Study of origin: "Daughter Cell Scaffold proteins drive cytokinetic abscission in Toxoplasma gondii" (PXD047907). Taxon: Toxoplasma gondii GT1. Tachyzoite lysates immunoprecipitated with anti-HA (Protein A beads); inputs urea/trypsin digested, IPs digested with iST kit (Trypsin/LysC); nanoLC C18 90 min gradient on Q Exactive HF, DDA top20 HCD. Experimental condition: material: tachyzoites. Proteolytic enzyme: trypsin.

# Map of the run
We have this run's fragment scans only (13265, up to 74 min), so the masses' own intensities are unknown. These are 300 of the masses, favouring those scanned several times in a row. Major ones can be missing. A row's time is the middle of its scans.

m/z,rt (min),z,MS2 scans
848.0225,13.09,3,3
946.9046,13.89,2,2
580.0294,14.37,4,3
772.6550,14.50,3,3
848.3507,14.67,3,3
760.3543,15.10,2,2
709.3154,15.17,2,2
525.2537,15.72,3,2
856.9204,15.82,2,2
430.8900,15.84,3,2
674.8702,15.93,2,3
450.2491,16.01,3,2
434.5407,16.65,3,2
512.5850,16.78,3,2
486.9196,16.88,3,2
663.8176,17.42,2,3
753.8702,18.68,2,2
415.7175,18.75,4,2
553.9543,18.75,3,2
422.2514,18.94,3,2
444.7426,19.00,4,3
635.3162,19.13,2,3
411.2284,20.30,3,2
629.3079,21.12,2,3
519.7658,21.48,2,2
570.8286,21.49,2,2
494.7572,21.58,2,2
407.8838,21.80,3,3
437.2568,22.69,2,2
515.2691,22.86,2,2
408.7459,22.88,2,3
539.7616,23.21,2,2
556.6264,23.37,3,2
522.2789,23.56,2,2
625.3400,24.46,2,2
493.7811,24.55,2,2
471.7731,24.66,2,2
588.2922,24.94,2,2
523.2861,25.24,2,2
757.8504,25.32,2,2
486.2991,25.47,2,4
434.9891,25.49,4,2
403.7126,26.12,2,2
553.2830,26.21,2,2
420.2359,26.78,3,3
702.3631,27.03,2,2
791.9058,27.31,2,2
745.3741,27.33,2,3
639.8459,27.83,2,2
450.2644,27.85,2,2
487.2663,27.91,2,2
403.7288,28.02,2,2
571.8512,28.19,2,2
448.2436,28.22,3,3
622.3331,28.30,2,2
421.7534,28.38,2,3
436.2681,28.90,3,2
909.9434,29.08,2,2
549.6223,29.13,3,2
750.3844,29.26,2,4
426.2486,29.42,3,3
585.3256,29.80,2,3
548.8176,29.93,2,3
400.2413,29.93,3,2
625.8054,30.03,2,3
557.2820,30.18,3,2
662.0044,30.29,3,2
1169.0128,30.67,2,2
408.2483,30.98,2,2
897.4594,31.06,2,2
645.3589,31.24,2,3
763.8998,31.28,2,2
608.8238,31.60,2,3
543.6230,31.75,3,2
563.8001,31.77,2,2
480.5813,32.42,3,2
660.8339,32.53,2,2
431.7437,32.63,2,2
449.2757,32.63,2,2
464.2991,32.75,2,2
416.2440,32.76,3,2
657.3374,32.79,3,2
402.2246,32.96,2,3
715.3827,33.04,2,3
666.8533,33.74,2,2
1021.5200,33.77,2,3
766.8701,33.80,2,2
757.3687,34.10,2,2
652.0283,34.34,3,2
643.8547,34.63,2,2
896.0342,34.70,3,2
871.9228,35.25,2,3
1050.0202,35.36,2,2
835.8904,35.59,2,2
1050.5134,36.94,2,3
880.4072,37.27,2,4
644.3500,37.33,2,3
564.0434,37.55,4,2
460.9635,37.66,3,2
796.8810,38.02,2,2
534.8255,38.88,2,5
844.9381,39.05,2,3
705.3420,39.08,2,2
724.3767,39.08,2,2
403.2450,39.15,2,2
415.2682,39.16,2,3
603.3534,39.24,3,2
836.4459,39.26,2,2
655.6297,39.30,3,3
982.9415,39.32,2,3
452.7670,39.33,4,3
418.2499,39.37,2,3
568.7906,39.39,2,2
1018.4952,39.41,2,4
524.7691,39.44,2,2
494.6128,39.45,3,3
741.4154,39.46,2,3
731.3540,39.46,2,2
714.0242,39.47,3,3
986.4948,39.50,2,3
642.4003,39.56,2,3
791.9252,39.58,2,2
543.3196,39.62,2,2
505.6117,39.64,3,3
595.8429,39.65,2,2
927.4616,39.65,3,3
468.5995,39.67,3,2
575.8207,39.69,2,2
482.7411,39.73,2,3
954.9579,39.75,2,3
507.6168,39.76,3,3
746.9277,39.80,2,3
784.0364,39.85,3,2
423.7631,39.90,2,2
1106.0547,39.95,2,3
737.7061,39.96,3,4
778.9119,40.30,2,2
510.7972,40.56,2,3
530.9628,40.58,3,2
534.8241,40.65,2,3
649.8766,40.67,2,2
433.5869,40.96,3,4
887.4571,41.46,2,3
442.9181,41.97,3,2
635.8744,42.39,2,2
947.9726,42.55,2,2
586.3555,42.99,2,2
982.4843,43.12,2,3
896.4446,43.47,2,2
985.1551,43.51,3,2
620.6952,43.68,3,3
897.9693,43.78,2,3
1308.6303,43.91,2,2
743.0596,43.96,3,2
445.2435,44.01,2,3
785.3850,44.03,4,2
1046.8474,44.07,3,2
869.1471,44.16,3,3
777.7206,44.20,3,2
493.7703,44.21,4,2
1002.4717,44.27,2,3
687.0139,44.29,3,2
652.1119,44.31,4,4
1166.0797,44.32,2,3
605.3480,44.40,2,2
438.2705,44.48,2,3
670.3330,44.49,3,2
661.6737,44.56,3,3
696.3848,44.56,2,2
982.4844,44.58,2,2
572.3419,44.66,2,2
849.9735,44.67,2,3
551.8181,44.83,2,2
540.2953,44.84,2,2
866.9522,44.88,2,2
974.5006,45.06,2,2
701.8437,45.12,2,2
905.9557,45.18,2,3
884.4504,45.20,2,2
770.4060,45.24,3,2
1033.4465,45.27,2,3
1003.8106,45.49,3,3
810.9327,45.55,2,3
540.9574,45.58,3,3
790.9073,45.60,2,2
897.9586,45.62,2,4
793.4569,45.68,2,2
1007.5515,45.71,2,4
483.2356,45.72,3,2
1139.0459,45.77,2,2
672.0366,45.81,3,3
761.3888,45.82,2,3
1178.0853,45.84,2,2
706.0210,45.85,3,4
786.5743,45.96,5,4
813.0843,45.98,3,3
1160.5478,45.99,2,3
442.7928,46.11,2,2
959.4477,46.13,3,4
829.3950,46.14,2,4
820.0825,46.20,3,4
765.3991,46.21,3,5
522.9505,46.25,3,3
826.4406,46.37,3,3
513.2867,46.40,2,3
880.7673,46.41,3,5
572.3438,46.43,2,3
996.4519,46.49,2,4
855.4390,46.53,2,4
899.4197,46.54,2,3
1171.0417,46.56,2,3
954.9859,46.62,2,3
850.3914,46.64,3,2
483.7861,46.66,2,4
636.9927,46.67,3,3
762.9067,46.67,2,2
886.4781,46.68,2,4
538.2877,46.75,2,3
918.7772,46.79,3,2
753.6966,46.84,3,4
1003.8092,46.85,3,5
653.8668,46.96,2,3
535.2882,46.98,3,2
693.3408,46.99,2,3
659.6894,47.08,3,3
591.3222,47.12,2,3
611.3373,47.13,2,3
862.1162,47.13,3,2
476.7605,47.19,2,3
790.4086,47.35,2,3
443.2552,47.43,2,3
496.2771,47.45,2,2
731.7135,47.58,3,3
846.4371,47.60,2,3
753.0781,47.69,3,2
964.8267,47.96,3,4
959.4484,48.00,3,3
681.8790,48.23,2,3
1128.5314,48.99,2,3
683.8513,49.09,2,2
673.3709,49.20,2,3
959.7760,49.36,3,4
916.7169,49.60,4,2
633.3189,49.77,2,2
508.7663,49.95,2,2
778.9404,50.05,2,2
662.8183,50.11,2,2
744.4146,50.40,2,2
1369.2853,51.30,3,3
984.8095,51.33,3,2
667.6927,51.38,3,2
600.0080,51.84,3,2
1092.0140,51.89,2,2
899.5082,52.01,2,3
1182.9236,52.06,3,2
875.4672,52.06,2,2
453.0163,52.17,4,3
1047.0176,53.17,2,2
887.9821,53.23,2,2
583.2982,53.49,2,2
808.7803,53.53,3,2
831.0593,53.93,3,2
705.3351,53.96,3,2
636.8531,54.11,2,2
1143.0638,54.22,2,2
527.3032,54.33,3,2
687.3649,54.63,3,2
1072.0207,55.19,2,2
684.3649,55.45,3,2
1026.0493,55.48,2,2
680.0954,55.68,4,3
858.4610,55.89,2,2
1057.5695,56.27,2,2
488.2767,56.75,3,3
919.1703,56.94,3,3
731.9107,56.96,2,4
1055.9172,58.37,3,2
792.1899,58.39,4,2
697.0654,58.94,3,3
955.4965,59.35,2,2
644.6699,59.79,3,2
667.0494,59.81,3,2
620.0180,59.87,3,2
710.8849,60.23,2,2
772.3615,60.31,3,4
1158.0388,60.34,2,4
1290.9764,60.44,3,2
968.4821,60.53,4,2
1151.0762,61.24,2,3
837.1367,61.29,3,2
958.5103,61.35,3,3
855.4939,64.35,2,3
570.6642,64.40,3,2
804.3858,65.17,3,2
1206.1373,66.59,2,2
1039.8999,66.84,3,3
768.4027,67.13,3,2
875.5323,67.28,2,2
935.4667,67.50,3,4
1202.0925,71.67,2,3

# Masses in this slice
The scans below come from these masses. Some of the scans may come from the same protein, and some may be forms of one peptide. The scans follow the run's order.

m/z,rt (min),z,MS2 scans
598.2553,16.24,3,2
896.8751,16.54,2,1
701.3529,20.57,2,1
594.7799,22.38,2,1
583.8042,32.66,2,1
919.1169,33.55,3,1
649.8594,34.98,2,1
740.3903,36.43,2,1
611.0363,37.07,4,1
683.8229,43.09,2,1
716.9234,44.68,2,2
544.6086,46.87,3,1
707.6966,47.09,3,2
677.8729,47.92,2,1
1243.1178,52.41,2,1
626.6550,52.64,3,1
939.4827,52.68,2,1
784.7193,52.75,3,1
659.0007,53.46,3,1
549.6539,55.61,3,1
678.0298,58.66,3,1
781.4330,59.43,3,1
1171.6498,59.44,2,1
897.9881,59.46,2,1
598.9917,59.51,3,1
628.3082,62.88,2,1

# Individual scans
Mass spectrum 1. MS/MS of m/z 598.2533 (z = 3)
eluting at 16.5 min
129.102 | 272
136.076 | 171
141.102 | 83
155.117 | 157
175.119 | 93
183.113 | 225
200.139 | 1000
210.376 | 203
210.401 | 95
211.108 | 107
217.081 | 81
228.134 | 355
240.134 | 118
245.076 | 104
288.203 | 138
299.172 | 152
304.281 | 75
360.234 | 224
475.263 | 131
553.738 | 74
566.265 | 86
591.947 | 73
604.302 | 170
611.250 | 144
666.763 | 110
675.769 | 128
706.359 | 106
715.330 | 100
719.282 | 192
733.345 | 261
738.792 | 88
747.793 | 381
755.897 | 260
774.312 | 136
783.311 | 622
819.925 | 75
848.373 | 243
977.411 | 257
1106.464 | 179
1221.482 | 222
Peptide: NLAGSEDEEDEEDGRK
Match probability: 99%
Lower-ranked matches: none found
From: Proteasome 26S regulatory subunit (TGGT1_313410, S7W860)
Peak assignments: 360.23 = y3, 475.26 = y4, 604.30 = y5, 733.35 = y6, 848.37 = y7, 977.41 = y8, 1106.46 = y9, 553.74 = y9^2, 1221.48 = y10, 611.25 = y10^2, 675.77 = y11^2, 719.28 = y12^2, 747.79 = y13^2, 783.31 = y14^2, 228.13 = b2, 299.17 = b3, 129.10 = y1-H2O, 715.33 = y6-H2O, 666.76 = y11-H2O^2, 738.79 = y13-H2O^2, 774.31 = y14-H2O^2, 211.11 = b2-NH3, 200.14 = a2, 217.08 = SE internal, 245.08 = ED internal

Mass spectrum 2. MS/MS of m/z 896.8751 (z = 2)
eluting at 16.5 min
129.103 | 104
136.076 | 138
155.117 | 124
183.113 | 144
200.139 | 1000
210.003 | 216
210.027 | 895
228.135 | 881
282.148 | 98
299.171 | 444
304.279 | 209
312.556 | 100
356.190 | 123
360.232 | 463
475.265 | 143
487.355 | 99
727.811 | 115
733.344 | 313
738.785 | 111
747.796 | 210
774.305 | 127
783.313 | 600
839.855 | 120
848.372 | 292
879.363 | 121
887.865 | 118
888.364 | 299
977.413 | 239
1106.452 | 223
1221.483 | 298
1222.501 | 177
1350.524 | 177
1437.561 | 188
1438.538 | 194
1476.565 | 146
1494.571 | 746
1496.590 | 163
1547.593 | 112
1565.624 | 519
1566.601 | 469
Same neutral mass as scan 1, in a different charge state and at about the same time. Shared peaks include that scan's y4, y6, y7, y8, y9, y10, y13^2 and y14^2.
Peptide: NLAGSEDEEDEEDGRK
Match probability: 99%
Lower-ranked matches: none found
From: Proteasome 26S regulatory subunit (TGGT1_313410, S7W860)
Peak assignments: 360.23 = y3, 475.27 = y4, 733.34 = y6, 848.37 = y7, 977.41 = y8, 1106.45 = y9, 1221.48 = y10, 1350.52 = y11, 1437.56 = y12, 1494.57 = y13, 747.80 = y13^2, 1565.62 = y14, 783.31 = y14^2, 839.86 = y15^2, 228.14 = b2, 299.17 = b3, 356.19 = b4, 129.10 = y1-H2O, 1476.57 = y13-H2O, 738.79 = y13-H2O^2, 1547.59 = y14-H2O, 774.31 = y14-H2O^2, 282.15 = b3-NH3, 200.14 = a2, 887.87 = prec-H2O^2, 888.36 = prec-NH3^2

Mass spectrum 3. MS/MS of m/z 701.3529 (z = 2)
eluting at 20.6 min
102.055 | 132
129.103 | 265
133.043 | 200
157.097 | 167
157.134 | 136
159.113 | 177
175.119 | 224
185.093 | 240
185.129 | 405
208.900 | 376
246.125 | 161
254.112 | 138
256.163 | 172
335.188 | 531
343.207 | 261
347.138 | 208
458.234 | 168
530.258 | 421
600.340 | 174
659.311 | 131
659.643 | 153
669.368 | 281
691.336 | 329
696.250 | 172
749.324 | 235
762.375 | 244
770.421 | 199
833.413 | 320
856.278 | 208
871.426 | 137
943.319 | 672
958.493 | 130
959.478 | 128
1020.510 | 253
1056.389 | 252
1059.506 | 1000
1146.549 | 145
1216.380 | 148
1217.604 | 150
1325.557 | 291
Peptide: LAASPEAASASSPSR
Match probability: 99%
Lower-ranked matches: none found
From: Uncharacterized protein (TGGT1_240050, S7W6D7)
Peak assignments: 175.12 = y1, 691.34 = y7, 762.38 = y8, 833.41 = y9, 1059.51 = y11, 530.26 = y11^2, 1146.55 = y12, 185.13 = b2, 256.16 = b3, 157.13 = a2, 102.06 = imm E

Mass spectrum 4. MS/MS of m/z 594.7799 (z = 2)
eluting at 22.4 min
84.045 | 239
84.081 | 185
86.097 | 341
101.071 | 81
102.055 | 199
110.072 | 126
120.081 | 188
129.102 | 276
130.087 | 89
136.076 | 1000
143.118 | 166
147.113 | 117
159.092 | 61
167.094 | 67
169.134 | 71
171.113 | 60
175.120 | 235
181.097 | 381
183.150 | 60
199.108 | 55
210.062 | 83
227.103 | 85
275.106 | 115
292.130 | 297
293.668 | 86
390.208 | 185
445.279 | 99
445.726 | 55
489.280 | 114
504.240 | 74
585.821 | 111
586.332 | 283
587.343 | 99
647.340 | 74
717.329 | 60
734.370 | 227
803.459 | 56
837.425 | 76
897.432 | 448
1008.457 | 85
Peptide: YQYSSDANIK
Match probability: 99%
Lower-ranked matches: none found
From: Proteasome 26S regulatory subunit (TGGT1_313410, S7W860)
Peak assignments: 147.11 = y1, 445.28 = y4, 647.34 = y6, 734.37 = y7, 897.43 = y8, 292.13 = b2, 129.10 = y1-H2O, 130.09 = y1-NH3, 1008.46 = y9-NH3, 504.24 = y9-H2O^2, 275.11 = b2-NH3, 84.05 = imm Q-NH3, 84.08 = imm K-NH3, 86.10 = imm L/I, 101.07 = imm Q, 136.08 = imm Y

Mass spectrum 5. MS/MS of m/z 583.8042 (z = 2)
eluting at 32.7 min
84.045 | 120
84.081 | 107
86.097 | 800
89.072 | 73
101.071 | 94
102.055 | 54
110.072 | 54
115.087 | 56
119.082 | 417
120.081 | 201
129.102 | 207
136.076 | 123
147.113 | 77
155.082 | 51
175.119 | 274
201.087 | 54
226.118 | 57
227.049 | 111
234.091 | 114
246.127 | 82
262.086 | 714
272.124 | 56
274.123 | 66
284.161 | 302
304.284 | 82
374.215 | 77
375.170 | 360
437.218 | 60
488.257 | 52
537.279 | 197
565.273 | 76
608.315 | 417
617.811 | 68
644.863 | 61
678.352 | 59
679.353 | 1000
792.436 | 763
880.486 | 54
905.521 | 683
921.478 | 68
Peptide: TC(+57.02)LLAAYAQR
Match probability: 99%
Lower-ranked matches: none found
From: Proteasome 26S regulatory subunit (TGGT1_313410, S7W860)
Peak assignments: 175.12 = y1, 374.22 = y3, 537.28 = y4, 608.32 = y5, 679.35 = y6, 792.44 = y7, 905.52 = y8, 262.09 = b2, 375.17 = b3, 488.26 = b4, 234.09 = a2, 246.13 = C(+57.02)L-CO internal, 274.12 = C(+57.02)L internal, 84.05 = imm Q-NH3, 86.10 = imm L/I, 101.07 = imm Q, 136.08 = imm Y

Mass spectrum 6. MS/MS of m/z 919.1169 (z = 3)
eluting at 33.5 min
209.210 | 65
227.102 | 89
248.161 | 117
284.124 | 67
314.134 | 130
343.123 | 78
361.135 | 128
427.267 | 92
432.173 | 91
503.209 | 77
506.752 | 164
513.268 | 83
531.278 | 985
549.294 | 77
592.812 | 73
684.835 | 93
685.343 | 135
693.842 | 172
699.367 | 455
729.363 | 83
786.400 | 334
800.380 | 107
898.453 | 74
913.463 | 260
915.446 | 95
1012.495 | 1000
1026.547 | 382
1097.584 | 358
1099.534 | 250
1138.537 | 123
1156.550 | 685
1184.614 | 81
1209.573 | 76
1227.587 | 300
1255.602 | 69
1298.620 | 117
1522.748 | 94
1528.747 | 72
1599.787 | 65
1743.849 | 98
Peptide: KAGAVEEDLLASSDAAAGSPESPAPGETK
Match probability: 99%
Lower-ranked matches: none found
From: Proteasome 26S regulatory subunit (TGGT1_313410, S7W860)
Peak assignments: 248.16 = y2, 531.28 = y5, 699.37 = y7, 786.40 = y8, 915.45 = y9, 1012.50 = y10, 506.75 = y10^2, 1099.53 = y11, 1156.55 = y12, 1227.59 = y13, 1298.62 = y14, 427.27 = b5, 800.38 = b8, 913.46 = b9, 1026.55 = b10, 1097.58 = b11, 549.29 = b11^2, 1184.61 = b12, 592.81 = b12^2, 693.84 = b14^2, 729.36 = b15^2, 1528.75 = b16, 1599.79 = b17, 1743.85 = b19, 513.27 = y5-H2O, 1138.54 = y12-H2O, 1209.57 = y13-H2O, 684.84 = b14-H2O^2, 227.10 = PE internal, 284.12 = PGE internal, 314.13 = SPE internal, 361.14 = ASSD internal, 685.34 = b14-H2O^2 isotope

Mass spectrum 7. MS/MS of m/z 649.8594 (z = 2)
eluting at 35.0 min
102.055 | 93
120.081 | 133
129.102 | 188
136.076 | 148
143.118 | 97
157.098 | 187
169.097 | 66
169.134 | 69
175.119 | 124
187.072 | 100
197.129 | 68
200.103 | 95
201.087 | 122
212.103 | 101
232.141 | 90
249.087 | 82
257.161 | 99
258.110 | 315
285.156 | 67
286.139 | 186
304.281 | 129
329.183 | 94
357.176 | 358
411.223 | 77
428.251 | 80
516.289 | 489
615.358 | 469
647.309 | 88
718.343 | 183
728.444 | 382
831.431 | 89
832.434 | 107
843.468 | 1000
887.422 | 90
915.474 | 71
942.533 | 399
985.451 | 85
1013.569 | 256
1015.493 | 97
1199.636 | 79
Peptide: VGEAVDIVGQVGR
Match probability: 99%
Lower-ranked matches: none found
From: Proteasome 26S regulatory subunit (TGGT1_313410, S7W860)
Peak assignments: 175.12 = y1, 232.14 = y2, 516.29 = y5, 615.36 = y6, 728.44 = y7, 843.47 = y8, 942.53 = y9, 1013.57 = y10, 1199.64 = y12, 157.10 = b2, 286.14 = b3, 357.18 = b4, 129.10 = a2, 329.18 = a4, 187.07 = GE internal, 201.09 = EA internal, 258.11 = GEA internal, 285.16 = VGQ internal, 102.06 = imm E

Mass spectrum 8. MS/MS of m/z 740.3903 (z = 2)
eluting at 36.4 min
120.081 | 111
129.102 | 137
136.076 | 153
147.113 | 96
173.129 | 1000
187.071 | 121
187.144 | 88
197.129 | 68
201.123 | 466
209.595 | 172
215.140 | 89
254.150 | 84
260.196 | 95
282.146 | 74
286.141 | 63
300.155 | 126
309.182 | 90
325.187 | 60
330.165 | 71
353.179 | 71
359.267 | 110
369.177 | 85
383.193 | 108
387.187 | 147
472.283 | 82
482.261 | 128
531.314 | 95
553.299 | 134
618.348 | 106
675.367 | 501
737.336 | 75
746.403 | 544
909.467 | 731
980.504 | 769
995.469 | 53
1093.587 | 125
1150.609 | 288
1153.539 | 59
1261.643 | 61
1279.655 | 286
Peptide: TVEGLAYAGSGDVLK
Match probability: 99%
Lower-ranked matches: none found
From: Proteasome 26S regulatory subunit (TGGT1_313410, S7W860)
Peak assignments: 147.11 = y1, 260.20 = y2, 359.27 = y3, 531.31 = y5, 618.35 = y6, 675.37 = y7, 746.40 = y8, 909.47 = y9, 980.50 = y10, 1093.59 = y11, 1150.61 = y12, 1279.66 = y13, 201.12 = b2, 330.17 = b3, 387.19 = b4, 129.10 = y1-H2O, 1261.64 = y13-H2O, 369.18 = b4-H2O, 482.26 = b5-H2O, 553.30 = b6-H2O, 173.13 = a2, 187.07 = EG internal, 282.15 = EGL-H2O internal, 286.14 = VEG internal, 300.16 = EGL internal, 136.08 = imm Y

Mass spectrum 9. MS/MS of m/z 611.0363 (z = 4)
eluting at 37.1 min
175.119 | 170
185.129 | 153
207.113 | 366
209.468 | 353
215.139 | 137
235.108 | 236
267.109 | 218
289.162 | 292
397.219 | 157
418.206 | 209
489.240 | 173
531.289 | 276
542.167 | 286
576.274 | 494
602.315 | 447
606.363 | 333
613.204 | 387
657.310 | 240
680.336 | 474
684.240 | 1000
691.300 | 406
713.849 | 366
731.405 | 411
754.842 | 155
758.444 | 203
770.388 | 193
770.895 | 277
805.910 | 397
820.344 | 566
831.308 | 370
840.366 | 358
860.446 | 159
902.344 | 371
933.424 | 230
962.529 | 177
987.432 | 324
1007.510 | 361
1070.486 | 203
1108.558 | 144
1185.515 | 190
Peptide: HEC(+57.02)DAAFALLKDHLEDSAEGGR
Match probability: 99%
Lower-ranked matches: none found
From: Proteasome 26S regulatory subunit (TGGT1_313410, S7W860)
Peak assignments: 175.12 = y1, 289.16 = y3, 418.21 = y4, 489.24 = y5, 576.27 = y6, 691.30 = y7, 820.34 = y8, 933.42 = y9, 1070.49 = y10, 1185.52 = y11, 657.31 = y12^2, 713.85 = y13^2, 770.39 = y14^2, 805.91 = y15^2, 267.11 = b2, 542.17 = b4, 613.20 = b5, 684.24 = b6, 831.31 = b7, 902.34 = b8, 185.13 = AL internal, 770.90 = y14^2 isotope

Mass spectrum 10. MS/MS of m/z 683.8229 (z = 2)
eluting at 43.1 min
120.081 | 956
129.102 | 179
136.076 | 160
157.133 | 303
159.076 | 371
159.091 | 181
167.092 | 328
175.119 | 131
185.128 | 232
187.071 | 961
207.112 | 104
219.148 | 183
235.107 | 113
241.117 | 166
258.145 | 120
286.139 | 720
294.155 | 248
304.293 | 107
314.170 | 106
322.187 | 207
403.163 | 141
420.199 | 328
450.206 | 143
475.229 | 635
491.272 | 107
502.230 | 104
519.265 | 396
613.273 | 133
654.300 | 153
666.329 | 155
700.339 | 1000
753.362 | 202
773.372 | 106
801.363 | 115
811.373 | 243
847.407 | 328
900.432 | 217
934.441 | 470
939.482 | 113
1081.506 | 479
Peptide: IGDFSQEASGMPK
Match probability: 90%
Lower-ranked matches: none found
From: Phosphatidylinositol-4-phosphate 5-Kinase (TGGT1_256920, S7UZE5)
Peak assignments: 519.27 = y5, 847.41 = y8, 934.44 = y9, 1081.51 = y10, 286.14 = b3, 502.23 = b5-H2O, 258.15 = a3, 120.08 = imm F

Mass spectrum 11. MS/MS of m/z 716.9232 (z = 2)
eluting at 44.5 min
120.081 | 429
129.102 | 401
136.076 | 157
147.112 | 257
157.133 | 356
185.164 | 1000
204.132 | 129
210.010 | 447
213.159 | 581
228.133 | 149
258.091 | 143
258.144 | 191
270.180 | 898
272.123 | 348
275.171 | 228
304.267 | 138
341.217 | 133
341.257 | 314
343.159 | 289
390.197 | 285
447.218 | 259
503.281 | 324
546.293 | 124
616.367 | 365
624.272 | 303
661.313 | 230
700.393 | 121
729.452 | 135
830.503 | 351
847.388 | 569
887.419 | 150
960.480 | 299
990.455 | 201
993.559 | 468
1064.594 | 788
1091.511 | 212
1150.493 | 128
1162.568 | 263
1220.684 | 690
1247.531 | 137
Peptide: VLGVAYTILLDQK
Match probability: 99%
Lower-ranked matches: none found
From: Proteasome 26S regulatory subunit (TGGT1_313410, S7W860)
Peak assignments: 147.11 = y1, 275.17 = y2, 390.20 = y3, 503.28 = y4, 616.37 = y5, 729.45 = y6, 830.50 = y7, 993.56 = y8, 1064.59 = y9, 1220.68 = y11, 213.16 = b2, 270.18 = b3, 129.10 = y1-H2O, 258.14 = y2-NH3, 185.16 = a2, 228.13 = GVA internal, 341.22 = LGVA internal, 136.08 = imm Y
Another precursor seems to contribute: DGVAMLWDVNEGK [z=2] - 204.13 = y2, 272.12 = b3, 343.16 = b4, 447.22 = y4, 661.31 = y6, 847.39 = y7, 960.48 = y8, 1091.51 = y9

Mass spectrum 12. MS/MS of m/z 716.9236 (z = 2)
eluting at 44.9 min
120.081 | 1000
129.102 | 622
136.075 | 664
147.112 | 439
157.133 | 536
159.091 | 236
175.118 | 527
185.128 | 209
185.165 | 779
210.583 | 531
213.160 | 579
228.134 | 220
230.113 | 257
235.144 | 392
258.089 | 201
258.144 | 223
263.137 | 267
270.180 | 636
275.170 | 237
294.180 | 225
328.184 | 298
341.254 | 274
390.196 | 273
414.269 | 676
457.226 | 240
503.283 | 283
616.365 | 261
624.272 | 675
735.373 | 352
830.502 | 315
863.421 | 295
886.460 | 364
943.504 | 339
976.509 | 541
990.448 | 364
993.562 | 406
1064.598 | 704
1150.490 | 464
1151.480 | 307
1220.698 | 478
The same precursor as scan 11 and at about the same time. The peaks in common include that scan's y2, y3, y4, y5, y7, y8, y9 and y11.
Peptide: VLGVAYTILLDQK
Match probability: 99%
Lower-ranked matches: none found
From: Proteasome 26S regulatory subunit (TGGT1_313410, S7W860)
Peak assignments: 147.11 = y1, 275.17 = y2, 390.20 = y3, 503.28 = y4, 616.37 = y5, 830.50 = y7, 993.56 = y8, 1064.60 = y9, 1220.70 = y11, 213.16 = b2, 270.18 = b3, 129.10 = y1-H2O, 258.14 = y2-NH3, 185.17 = a2, 228.13 = GVA internal, 136.08 = imm Y

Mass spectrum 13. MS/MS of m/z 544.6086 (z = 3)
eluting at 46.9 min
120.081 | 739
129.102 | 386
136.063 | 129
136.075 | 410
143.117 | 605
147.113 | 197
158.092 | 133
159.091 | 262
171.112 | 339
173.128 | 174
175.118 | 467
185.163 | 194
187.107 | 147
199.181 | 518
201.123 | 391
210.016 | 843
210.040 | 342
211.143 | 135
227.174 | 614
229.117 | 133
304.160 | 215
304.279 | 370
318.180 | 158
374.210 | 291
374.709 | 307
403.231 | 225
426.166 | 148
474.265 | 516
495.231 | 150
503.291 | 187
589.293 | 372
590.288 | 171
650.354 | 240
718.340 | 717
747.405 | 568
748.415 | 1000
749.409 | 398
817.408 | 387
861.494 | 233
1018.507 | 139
Peptide: AVESIDSLVEDAVER
Match probability: 99%
Lower-ranked matches: none found
From: NADP-dependent succinate-semialdehyde dehydrogenase (TGGT1_257480, S7W7U1)
Peak assignments: 175.12 = y1, 304.16 = y2, 403.23 = y3, 474.27 = y4, 589.29 = y5, 718.34 = y6, 817.41 = y7, 171.11 = b2, 158.09 = y1-NH3, 143.12 = a2

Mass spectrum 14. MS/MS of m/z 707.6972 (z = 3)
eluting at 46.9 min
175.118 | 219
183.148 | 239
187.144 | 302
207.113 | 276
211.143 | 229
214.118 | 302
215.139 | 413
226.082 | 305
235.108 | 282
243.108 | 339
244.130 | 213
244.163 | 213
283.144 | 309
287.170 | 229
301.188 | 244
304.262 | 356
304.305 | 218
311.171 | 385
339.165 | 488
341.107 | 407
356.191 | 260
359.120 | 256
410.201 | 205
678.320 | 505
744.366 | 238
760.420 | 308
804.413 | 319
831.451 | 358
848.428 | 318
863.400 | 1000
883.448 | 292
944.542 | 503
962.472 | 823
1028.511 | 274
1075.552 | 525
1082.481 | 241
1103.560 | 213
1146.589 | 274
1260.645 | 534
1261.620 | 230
Peptide: QNLASTFVNALVNAGAC(+57.02)KDK
Match probability: 90%
Lower-ranked matches: none found
From: Proteasome 26S regulatory subunit (TGGT1_313410, S7W860)
Peak assignments: 678.32 = y6, 863.40 = y8, 962.47 = y9, 1075.55 = y10, 1146.59 = y11, 1260.65 = y12, 804.41 = y15^2, 883.45 = y17^2, 243.11 = b2, 356.19 = b3, 244.13 = y2-H2O, 226.08 = b2-NH3, 339.17 = b3-NH3, 410.20 = b4-NH3, 744.37 = b7-H2O, 1028.51 = b10-H2O, 214.12 = VN internal

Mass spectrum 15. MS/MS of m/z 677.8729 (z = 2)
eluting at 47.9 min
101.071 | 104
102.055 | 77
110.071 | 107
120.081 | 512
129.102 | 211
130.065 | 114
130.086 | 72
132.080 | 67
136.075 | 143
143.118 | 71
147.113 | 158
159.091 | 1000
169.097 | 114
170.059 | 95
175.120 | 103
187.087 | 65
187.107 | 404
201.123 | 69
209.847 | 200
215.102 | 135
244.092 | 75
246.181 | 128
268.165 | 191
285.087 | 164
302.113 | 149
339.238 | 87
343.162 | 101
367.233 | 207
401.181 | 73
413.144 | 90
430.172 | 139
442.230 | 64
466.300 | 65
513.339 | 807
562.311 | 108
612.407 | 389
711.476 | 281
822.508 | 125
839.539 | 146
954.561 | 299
Peptide: DVWDQVVPAVVK
Match probability: 99%
Lower-ranked matches: none found
From: NADP-dependent succinate-semialdehyde dehydrogenase (TGGT1_257480, S7W7U1)
Peak assignments: 147.11 = y1, 246.18 = y2, 513.34 = y5, 612.41 = y6, 711.48 = y7, 839.54 = y8, 954.56 = y9, 215.10 = b2, 401.18 = b3, 129.10 = y1-H2O, 130.09 = y1-NH3, 822.51 = y8-NH3, 562.31 = y10-NH3^2, 187.11 = a2, 169.10 = PA internal, 244.09 = DQ internal, 268.17 = VPA internal, 302.11 = WD internal, 343.16 = DQV internal, 367.23 = VVPA internal, 430.17 = WDQ internal, 442.23 = DQVV internal, 101.07 = imm Q, 159.09 = imm W

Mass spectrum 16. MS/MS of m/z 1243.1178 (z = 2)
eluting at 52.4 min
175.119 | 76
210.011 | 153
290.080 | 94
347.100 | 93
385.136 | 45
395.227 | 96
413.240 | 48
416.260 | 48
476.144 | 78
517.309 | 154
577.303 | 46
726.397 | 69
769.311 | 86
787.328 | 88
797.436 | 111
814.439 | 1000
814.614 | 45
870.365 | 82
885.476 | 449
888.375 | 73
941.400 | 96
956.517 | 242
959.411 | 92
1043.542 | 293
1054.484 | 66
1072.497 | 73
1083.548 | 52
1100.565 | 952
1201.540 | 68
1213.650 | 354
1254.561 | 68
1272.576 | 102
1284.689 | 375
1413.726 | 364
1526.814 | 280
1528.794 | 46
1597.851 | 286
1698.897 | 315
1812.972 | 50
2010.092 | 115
Peptide: DAC(+57.02)EPTLTALEALGSAAPAETQLR
Match probability: 99%
Lower-ranked matches: none found
From: Proteasome 26S regulatory subunit (TGGT1_313410, S7W860)
Peak assignments: 175.12 = y1, 416.26 = y3, 517.31 = y4, 814.44 = y7, 885.48 = y8, 956.52 = y9, 1043.54 = y10, 1100.57 = y11, 1213.65 = y12, 1284.69 = y13, 1413.73 = y14, 1526.81 = y15, 1597.85 = y16, 1698.90 = y17, 2010.09 = y20, 347.10 = b3, 476.14 = b4, 787.33 = b7, 888.38 = b8, 959.41 = b9, 1072.50 = b10, 1201.54 = b11, 1272.58 = b12, 1083.55 = y11-NH3, 769.31 = b7-H2O, 870.37 = b8-H2O, 941.40 = b9-H2O, 1054.48 = b10-H2O, 1254.56 = b12-H2O, 290.08 = C(+57.02)E internal, 413.24 = PTLT internal

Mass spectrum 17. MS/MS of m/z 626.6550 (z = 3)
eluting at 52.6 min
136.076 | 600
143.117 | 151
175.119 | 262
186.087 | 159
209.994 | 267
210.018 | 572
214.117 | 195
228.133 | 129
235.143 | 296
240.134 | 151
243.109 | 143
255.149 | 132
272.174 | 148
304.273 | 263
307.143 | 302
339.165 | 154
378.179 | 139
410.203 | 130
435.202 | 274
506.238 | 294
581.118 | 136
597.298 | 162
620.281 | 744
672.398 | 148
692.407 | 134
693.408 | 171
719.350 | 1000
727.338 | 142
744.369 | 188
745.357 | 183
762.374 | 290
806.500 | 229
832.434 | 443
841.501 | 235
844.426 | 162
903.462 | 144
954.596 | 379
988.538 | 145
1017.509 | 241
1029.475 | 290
Against scan 14, this peptide measures about 243.13 Da lighter. Shared peaks include scan 14's b2. Moved by the same mass: scan 14's y6 to 435.20 (y4 here), y8 to 620.28 (y6 here), y9 to 719.35 (y7 here), y10 to 832.43 (y8 here), y11 to 903.46 (y9 here).
Peptide: QNLASTFVNALVNAGAC(+57.02)K
Match probability: 99%
Lower-ranked matches: none found
From: Proteasome 26S regulatory subunit (TGGT1_313410, S7W860)
Peak assignments: 307.14 = y2, 378.18 = y3, 435.20 = y4, 506.24 = y5, 620.28 = y6, 719.35 = y7, 832.43 = y8, 903.46 = y9, 1017.51 = y10, 243.11 = b2, 762.37 = b7, 339.17 = b3-NH3, 410.20 = b4-NH3, 597.30 = b6-H2O, 744.37 = b7-H2O, 745.36 = b7-NH3, 844.43 = b8-NH3, 186.09 = NA internal, 214.12 = VN internal, 228.13 = NL internal

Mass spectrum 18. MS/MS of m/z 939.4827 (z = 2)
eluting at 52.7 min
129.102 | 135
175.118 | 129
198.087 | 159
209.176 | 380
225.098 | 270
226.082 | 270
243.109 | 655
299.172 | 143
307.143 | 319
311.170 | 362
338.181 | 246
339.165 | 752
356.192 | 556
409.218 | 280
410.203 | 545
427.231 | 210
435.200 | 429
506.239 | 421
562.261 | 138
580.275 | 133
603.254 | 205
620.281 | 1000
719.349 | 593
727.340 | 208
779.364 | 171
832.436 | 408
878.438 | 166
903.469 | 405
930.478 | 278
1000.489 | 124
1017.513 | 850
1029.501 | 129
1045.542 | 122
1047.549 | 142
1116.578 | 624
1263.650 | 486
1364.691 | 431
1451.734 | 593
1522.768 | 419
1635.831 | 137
The same neutral mass as scan 17, in a different charge state and at about the same time. Shared peaks include scan 17's y2, y4, y5, y6, y7, y8, y9 and y10.
Peptide: QNLASTFVNALVNAGAC(+57.02)K
Match probability: 99%
Lower-ranked matches: none found
From: Proteasome 26S regulatory subunit (TGGT1_313410, S7W860)
Peak assignments: 307.14 = y2, 435.20 = y4, 506.24 = y5, 620.28 = y6, 719.35 = y7, 832.44 = y8, 903.47 = y9, 1017.51 = y10, 1116.58 = y11, 1263.65 = y12, 1364.69 = y13, 1451.73 = y14, 1522.77 = y15, 1635.83 = y16, 243.11 = b2, 356.19 = b3, 427.23 = b4, 129.10 = y1-H2O, 603.25 = y6-NH3, 1000.49 = y10-NH3, 225.10 = b2-H2O, 226.08 = b2-NH3, 338.18 = b3-H2O, 339.17 = b3-NH3, 409.22 = b4-H2O, 410.20 = b4-NH3, 1029.50 = b10-NH3, 930.48 = prec-H2O^2, 299.17 = NLA internal

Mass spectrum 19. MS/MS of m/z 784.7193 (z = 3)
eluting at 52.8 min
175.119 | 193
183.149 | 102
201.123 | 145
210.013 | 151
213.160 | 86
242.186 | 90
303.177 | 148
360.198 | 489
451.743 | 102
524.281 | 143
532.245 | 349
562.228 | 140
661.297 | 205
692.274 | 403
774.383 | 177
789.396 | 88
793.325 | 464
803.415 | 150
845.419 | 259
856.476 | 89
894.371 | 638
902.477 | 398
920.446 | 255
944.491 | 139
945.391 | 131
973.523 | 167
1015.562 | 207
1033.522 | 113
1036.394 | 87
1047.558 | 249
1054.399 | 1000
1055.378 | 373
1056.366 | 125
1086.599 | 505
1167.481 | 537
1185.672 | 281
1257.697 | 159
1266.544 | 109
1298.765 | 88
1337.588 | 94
Peptide: IKPDFAMVLAVLC(+57.02)TTC(+57.02)GDGQR
Match probability: 99%
Lower-ranked matches: none found
From: Proteasome 26S regulatory subunit (TGGT1_313410, S7W860)
Peak assignments: 175.12 = y1, 303.18 = y2, 360.20 = y3, 532.25 = y5, 692.27 = y6, 793.33 = y7, 894.37 = y8, 1054.40 = y9, 1167.48 = y10, 1266.54 = y11, 1337.59 = y12, 242.19 = b2, 803.42 = b7, 902.48 = b8, 451.74 = b8^2, 1015.56 = b9, 1086.60 = b10, 1185.67 = b11, 1298.77 = b12, 1036.39 = y9-H2O, 213.16 = VL internal, 562.23 = PDFAM internal, 661.30 = PDFAMV internal

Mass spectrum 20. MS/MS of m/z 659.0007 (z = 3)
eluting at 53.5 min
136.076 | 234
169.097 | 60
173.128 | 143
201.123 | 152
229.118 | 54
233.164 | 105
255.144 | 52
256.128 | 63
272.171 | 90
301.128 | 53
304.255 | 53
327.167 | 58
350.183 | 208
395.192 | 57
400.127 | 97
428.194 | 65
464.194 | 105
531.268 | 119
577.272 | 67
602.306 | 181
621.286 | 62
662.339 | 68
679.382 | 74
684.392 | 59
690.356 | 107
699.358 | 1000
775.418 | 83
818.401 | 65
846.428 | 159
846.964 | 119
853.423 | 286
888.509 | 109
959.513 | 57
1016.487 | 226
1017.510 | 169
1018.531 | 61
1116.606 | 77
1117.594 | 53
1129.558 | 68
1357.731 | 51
Peptide: YHYLLYYLFPAMQPR
Match probability: 99%
Lower-ranked matches: none found
From: Proteasome 26S regulatory subunit (TGGT1_313410, S7W860)
Peak assignments: 272.17 = y2, 531.27 = y4, 602.31 = y5, 699.36 = y6, 350.18 = y6^2, 846.43 = y7, 959.51 = y8, 301.13 = b2, 464.19 = b3, 577.27 = b4, 690.36 = b5, 853.42 = b6, 1016.49 = b7, 1129.56 = b8, 255.14 = y2-NH3, 169.10 = PA internal, 428.19 = PAMQ internal, 136.08 = imm Y

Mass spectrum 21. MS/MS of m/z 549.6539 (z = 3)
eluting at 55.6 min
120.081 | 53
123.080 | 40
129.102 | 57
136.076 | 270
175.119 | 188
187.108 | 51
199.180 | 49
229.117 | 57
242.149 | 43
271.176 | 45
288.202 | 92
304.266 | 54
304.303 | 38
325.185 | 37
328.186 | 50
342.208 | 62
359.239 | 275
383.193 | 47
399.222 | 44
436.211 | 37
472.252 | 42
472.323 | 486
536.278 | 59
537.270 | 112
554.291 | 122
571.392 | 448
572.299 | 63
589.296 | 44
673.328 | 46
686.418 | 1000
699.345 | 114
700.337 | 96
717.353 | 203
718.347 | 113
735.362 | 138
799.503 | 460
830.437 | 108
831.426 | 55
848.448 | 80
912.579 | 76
Peptide: QLGTATYLIDVLALR
Match probability: 99%
Lower-ranked matches: none found
From: DNA topoisomerase I (TGGT1_234360, S7WBG4)
Peak assignments: 175.12 = y1, 288.20 = y2, 359.24 = y3, 472.32 = y4, 571.39 = y5, 686.42 = y6, 799.50 = y7, 912.58 = y8, 242.15 = b2, 572.30 = b6, 735.36 = b7, 848.45 = b8, 383.19 = b4-NH3, 554.29 = b6-H2O, 717.35 = b7-H2O, 830.44 = b8-H2O, 831.43 = b8-NH3, 271.18 = a3, 229.12 = ID internal, 328.19 = IDV internal, 399.22 = DVLA internal, 136.08 = imm Y

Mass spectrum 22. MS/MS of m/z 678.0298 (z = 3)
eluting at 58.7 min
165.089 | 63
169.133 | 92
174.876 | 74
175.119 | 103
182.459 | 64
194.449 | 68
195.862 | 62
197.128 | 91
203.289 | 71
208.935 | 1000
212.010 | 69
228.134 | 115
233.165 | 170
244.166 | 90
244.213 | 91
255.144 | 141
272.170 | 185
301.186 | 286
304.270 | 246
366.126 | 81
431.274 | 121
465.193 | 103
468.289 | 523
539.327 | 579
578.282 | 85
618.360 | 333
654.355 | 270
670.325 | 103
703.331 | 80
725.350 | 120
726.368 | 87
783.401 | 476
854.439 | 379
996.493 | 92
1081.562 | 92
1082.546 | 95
Peptide: IFSYDVILNLAEDAPVPR
Match probability: 99%
Lower-ranked matches: none found
From: DNA topoisomerase I (TGGT1_234360, S7WBG4)
Peak assignments: 175.12 = y1, 272.17 = y2, 468.29 = y4, 539.33 = y5, 654.36 = y6, 783.40 = y7, 854.44 = y8, 1081.56 = y10, 725.35 = b6, 255.14 = y2-NH3, 233.17 = a2, 169.13 = PV-CO internal, 197.13 = PV internal, 228.13 = LN internal

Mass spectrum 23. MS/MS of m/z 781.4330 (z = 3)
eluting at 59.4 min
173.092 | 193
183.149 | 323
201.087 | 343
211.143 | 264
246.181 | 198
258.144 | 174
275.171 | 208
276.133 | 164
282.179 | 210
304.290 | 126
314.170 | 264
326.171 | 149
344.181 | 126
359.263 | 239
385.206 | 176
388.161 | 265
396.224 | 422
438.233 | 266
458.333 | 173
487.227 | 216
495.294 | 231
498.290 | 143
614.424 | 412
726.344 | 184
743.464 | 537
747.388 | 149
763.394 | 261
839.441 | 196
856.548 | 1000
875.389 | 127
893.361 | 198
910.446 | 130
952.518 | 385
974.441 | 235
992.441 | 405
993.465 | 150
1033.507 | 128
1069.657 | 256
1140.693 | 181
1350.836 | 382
Peptide: AELATDEYVPLANVLEGVVIVK
Match probability: 99%
Lower-ranked matches: none found
From: Proteasome 26S regulatory subunit (TGGT1_313410, S7W860)
Peak assignments: 246.18 = y2, 359.26 = y3, 458.33 = y4, 614.42 = y6, 743.46 = y7, 856.55 = y8, 1069.66 = y10, 1140.69 = y11, 1350.84 = y13, 201.09 = b2, 314.17 = b3, 385.21 = b4, 974.44 = b9-H2O, 173.09 = a2, 183.15 = PL-CO internal, 211.14 = PL internal, 282.18 = PLA internal, 396.22 = PLAN internal, 495.29 = PLANV internal

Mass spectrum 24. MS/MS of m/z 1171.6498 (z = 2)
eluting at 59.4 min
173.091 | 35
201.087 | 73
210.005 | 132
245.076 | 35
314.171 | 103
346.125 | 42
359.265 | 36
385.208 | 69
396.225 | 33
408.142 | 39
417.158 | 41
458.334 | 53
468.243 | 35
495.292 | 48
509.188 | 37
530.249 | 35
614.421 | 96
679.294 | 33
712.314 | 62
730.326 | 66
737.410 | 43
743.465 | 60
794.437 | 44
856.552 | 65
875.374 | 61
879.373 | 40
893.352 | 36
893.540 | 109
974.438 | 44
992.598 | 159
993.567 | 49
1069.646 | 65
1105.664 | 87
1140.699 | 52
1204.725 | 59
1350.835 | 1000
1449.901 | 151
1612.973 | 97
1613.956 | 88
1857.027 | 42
The same neutral mass as scan 23, at another charge and at about the same time. Recurring here: scan 23's b4, y3, y4, y6, y7, y8, y11 and y13.
Peptide: AELATDEYVPLANVLEGVVIVK
Match probability: 99%
Lower-ranked matches: none found
From: Proteasome 26S regulatory subunit (TGGT1_313410, S7W860)
Peak assignments: 359.27 = y3, 458.33 = y4, 614.42 = y6, 743.47 = y7, 856.55 = y8, 1140.70 = y11, 1350.84 = y13, 1449.90 = y14, 1612.97 = y15, 1857.03 = y17, 201.09 = b2, 314.17 = b3, 385.21 = b4, 730.33 = b7, 468.24 = b5-H2O, 712.31 = b7-H2O, 875.37 = b8-H2O, 974.44 = b9-H2O, 173.09 = a2, 245.08 = DE internal, 346.13 = TDE internal, 396.23 = PLAN internal, 408.14 = DEY internal, 417.16 = ATDE internal, 495.29 = PLANV internal, 509.19 = TDEY internal

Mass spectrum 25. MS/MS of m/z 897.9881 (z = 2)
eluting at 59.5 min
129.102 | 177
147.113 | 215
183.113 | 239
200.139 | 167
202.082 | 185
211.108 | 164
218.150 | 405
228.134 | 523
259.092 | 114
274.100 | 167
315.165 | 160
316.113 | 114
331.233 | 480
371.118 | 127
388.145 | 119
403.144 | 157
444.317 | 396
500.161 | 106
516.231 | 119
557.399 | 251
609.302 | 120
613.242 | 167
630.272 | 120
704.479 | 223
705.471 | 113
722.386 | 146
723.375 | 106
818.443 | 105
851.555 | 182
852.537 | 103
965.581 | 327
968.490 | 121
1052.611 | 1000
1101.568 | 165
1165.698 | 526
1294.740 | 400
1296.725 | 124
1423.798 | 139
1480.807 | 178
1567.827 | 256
Peptide: LNSGEELSNFFLLLAK
Match probability: 99%
Lower-ranked matches: none found
From: Proteasome 26S regulatory subunit (TGGT1_313410, S7W860)
Peak assignments: 147.11 = y1, 218.15 = y2, 331.23 = y3, 444.32 = y4, 557.40 = y5, 965.58 = y8, 1052.61 = y9, 1165.70 = y10, 1294.74 = y11, 1480.81 = y13, 1567.83 = y14, 228.13 = b2, 315.17 = b3, 630.27 = b6, 129.10 = y1-H2O, 211.11 = b2-NH3, 613.24 = b6-NH3, 200.14 = a2, 202.08 = NS internal, 259.09 = EE internal, 274.10 = SGE internal, 316.11 = GEE internal, 388.15 = NSGE internal, 403.14 = SGEE internal

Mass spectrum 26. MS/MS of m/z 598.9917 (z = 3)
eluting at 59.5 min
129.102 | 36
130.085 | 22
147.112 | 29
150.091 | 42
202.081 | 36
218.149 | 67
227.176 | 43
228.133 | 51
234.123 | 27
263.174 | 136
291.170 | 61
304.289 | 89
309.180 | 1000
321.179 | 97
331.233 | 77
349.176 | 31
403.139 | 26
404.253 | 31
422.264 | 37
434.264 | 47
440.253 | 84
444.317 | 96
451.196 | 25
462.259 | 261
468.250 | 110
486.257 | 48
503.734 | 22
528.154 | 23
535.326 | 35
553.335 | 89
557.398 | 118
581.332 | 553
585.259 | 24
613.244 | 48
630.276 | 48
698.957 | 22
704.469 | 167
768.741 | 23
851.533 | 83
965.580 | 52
The same neutral mass as scan 25, in a different charge state and at about the same time. The peaks in common include that scan's b2, b6, y1, y2, y3, y4, y5 and y8.
Peptide: LNSGEELSNFFLLLAK
Match probability: 99%
Lower-ranked matches: none found
From: Proteasome 26S regulatory subunit (TGGT1_313410, S7W860)
Peak assignments: 147.11 = y1, 218.15 = y2, 331.23 = y3, 444.32 = y4, 557.40 = y5, 704.47 = y6, 851.53 = y7, 965.58 = y8, 228.13 = b2, 630.28 = b6, 129.10 = y1-H2O, 130.09 = y1-NH3, 613.24 = b6-NH3

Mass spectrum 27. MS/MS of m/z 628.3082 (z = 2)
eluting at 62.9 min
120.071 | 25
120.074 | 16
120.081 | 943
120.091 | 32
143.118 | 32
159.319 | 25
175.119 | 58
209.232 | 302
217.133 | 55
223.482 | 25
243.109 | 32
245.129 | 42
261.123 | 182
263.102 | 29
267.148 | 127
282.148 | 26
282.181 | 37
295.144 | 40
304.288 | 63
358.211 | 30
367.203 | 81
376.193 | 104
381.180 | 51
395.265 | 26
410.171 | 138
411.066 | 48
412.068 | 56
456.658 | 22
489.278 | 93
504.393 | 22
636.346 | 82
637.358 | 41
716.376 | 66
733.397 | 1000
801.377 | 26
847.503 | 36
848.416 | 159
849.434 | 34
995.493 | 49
Peptide: (+42.01)-AFFDPFLSNR
Match probability: 99%
Lower-ranked matches: none found
From: Putative GINS complex subunit Psf3 (TGGT1_255920, S7UZN0)
Peak assignments: 175.12 = y1, 376.19 = y3, 489.28 = y4, 636.35 = y5, 733.40 = y6, 367.20 = y6^2, 995.49 = y8, 261.12 = b2, 716.38 = y6-NH3, 243.11 = b2-H2O, 217.13 = PF-CO internal, 245.13 = PF internal, 263.10 = FD internal, 267.15 = FF-CO internal, 295.14 = FF internal, 358.21 = PFL internal, 410.17 = FFD internal, 120.08 = imm F

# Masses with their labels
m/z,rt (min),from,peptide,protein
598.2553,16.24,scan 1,NLAGSEDEEDEEDGRK,Proteasome 26S regulatory subunit (S7W860)
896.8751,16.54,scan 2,NLAGSEDEEDEEDGRK,Proteasome 26S regulatory subunit (S7W860)
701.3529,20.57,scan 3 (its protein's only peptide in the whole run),LAASPEAASASSPSR,Uncharacterized protein (S7W6D7) (rests on one peptide)
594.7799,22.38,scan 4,YQYSSDANIK,Proteasome 26S regulatory subunit (S7W860)
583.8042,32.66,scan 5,TC(+57.02)LLAAYAQR,Proteasome 26S regulatory subunit (S7W860)
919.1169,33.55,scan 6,KAGAVEEDLLASSDAAAGSPESPAPGETK,Proteasome 26S regulatory subunit (S7W860)
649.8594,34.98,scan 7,VGEAVDIVGQVGR,Proteasome 26S regulatory subunit (S7W860)
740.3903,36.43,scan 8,TVEGLAYAGSGDVLK,Proteasome 26S regulatory subunit (S7W860)
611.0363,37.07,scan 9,HEC(+57.02)DAAFALLKDHLEDSAEGGR,Proteasome 26S regulatory subunit (S7W860)
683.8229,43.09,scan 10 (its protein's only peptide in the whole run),IGDFSQEASGMPK,Phosphatidylinositol-4-phosphate 5-Kinase (S7UZE5) (rests on one peptide)
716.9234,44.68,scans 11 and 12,VLGVAYTILLDQK,Proteasome 26S regulatory subunit (S7W860)
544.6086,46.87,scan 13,AVESIDSLVEDAVER,NADP-dependent succinate-semialdehyde dehydrogenase (S7W7U1)
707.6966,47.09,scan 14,QNLASTFVNALVNAGAC(+57.02)KDK,Proteasome 26S regulatory subunit (S7W860)
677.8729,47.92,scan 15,DVWDQVVPAVVK,NADP-dependent succinate-semialdehyde dehydrogenase (S7W7U1)
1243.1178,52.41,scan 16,DAC(+57.02)EPTLTALEALGSAAPAETQLR,Proteasome 26S regulatory subunit (S7W860)
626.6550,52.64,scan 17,QNLASTFVNALVNAGAC(+57.02)K,Proteasome 26S regulatory subunit (S7W860)
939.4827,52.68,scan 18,QNLASTFVNALVNAGAC(+57.02)K,Proteasome 26S regulatory subunit (S7W860)
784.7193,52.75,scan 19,IKPDFAMVLAVLC(+57.02)TTC(+57.02)GDGQR,Proteasome 26S regulatory subunit (S7W860)
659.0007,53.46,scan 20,YHYLLYYLFPAMQPR,Proteasome 26S regulatory subunit (S7W860)
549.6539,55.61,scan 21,QLGTATYLIDVLALR,DNA topoisomerase I (S7WBG4)
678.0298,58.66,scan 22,IFSYDVILNLAEDAPVPR,DNA topoisomerase I (S7WBG4)
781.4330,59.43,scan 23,AELATDEYVPLANVLEGVVIVK,Proteasome 26S regulatory subunit (S7W860)
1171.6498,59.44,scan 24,AELATDEYVPLANVLEGVVIVK,Proteasome 26S regulatory subunit (S7W860)
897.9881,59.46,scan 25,LNSGEELSNFFLLLAK,Proteasome 26S regulatory subunit (S7W860)
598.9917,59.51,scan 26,LNSGEELSNFFLLLAK,Proteasome 26S regulatory subunit (S7W860)
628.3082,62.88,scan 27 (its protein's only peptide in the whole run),(+42.01)-AFFDPFLSNR,Putative GINS complex subunit Psf3 (S7UZN0) (rests on one peptide)

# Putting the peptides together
- Scans 1, 2, 4, 5, 6, 7, 8, 9, 11, 12, 14, 16, 17, 18, 19, 20, 23, 24, 25 and 26: 15 peptides of Proteasome 26S regulatory subunit (TGGT1_313410, S7W860). These scans cover residues 115-135, 177-205, 305-317, 380-395, 431-450, 493-502, 518-539, 640-688, 765-780, 947-961, 1024-1036 and 1059-1080 of its 1091 residues.
- Scans 13 and 15: 2 peptides of NADP-dependent succinate-semialdehyde dehydrogenase (TGGT1_257480, S7W7U1). These scans cover residues 492-503 and 528-542 of its 709 residues.
- Scans 21 and 22: 2 peptides of DNA topoisomerase I (TGGT1_234360, S7WBG4). These scans cover residues 422-439 and 520-534 of its 890 residues.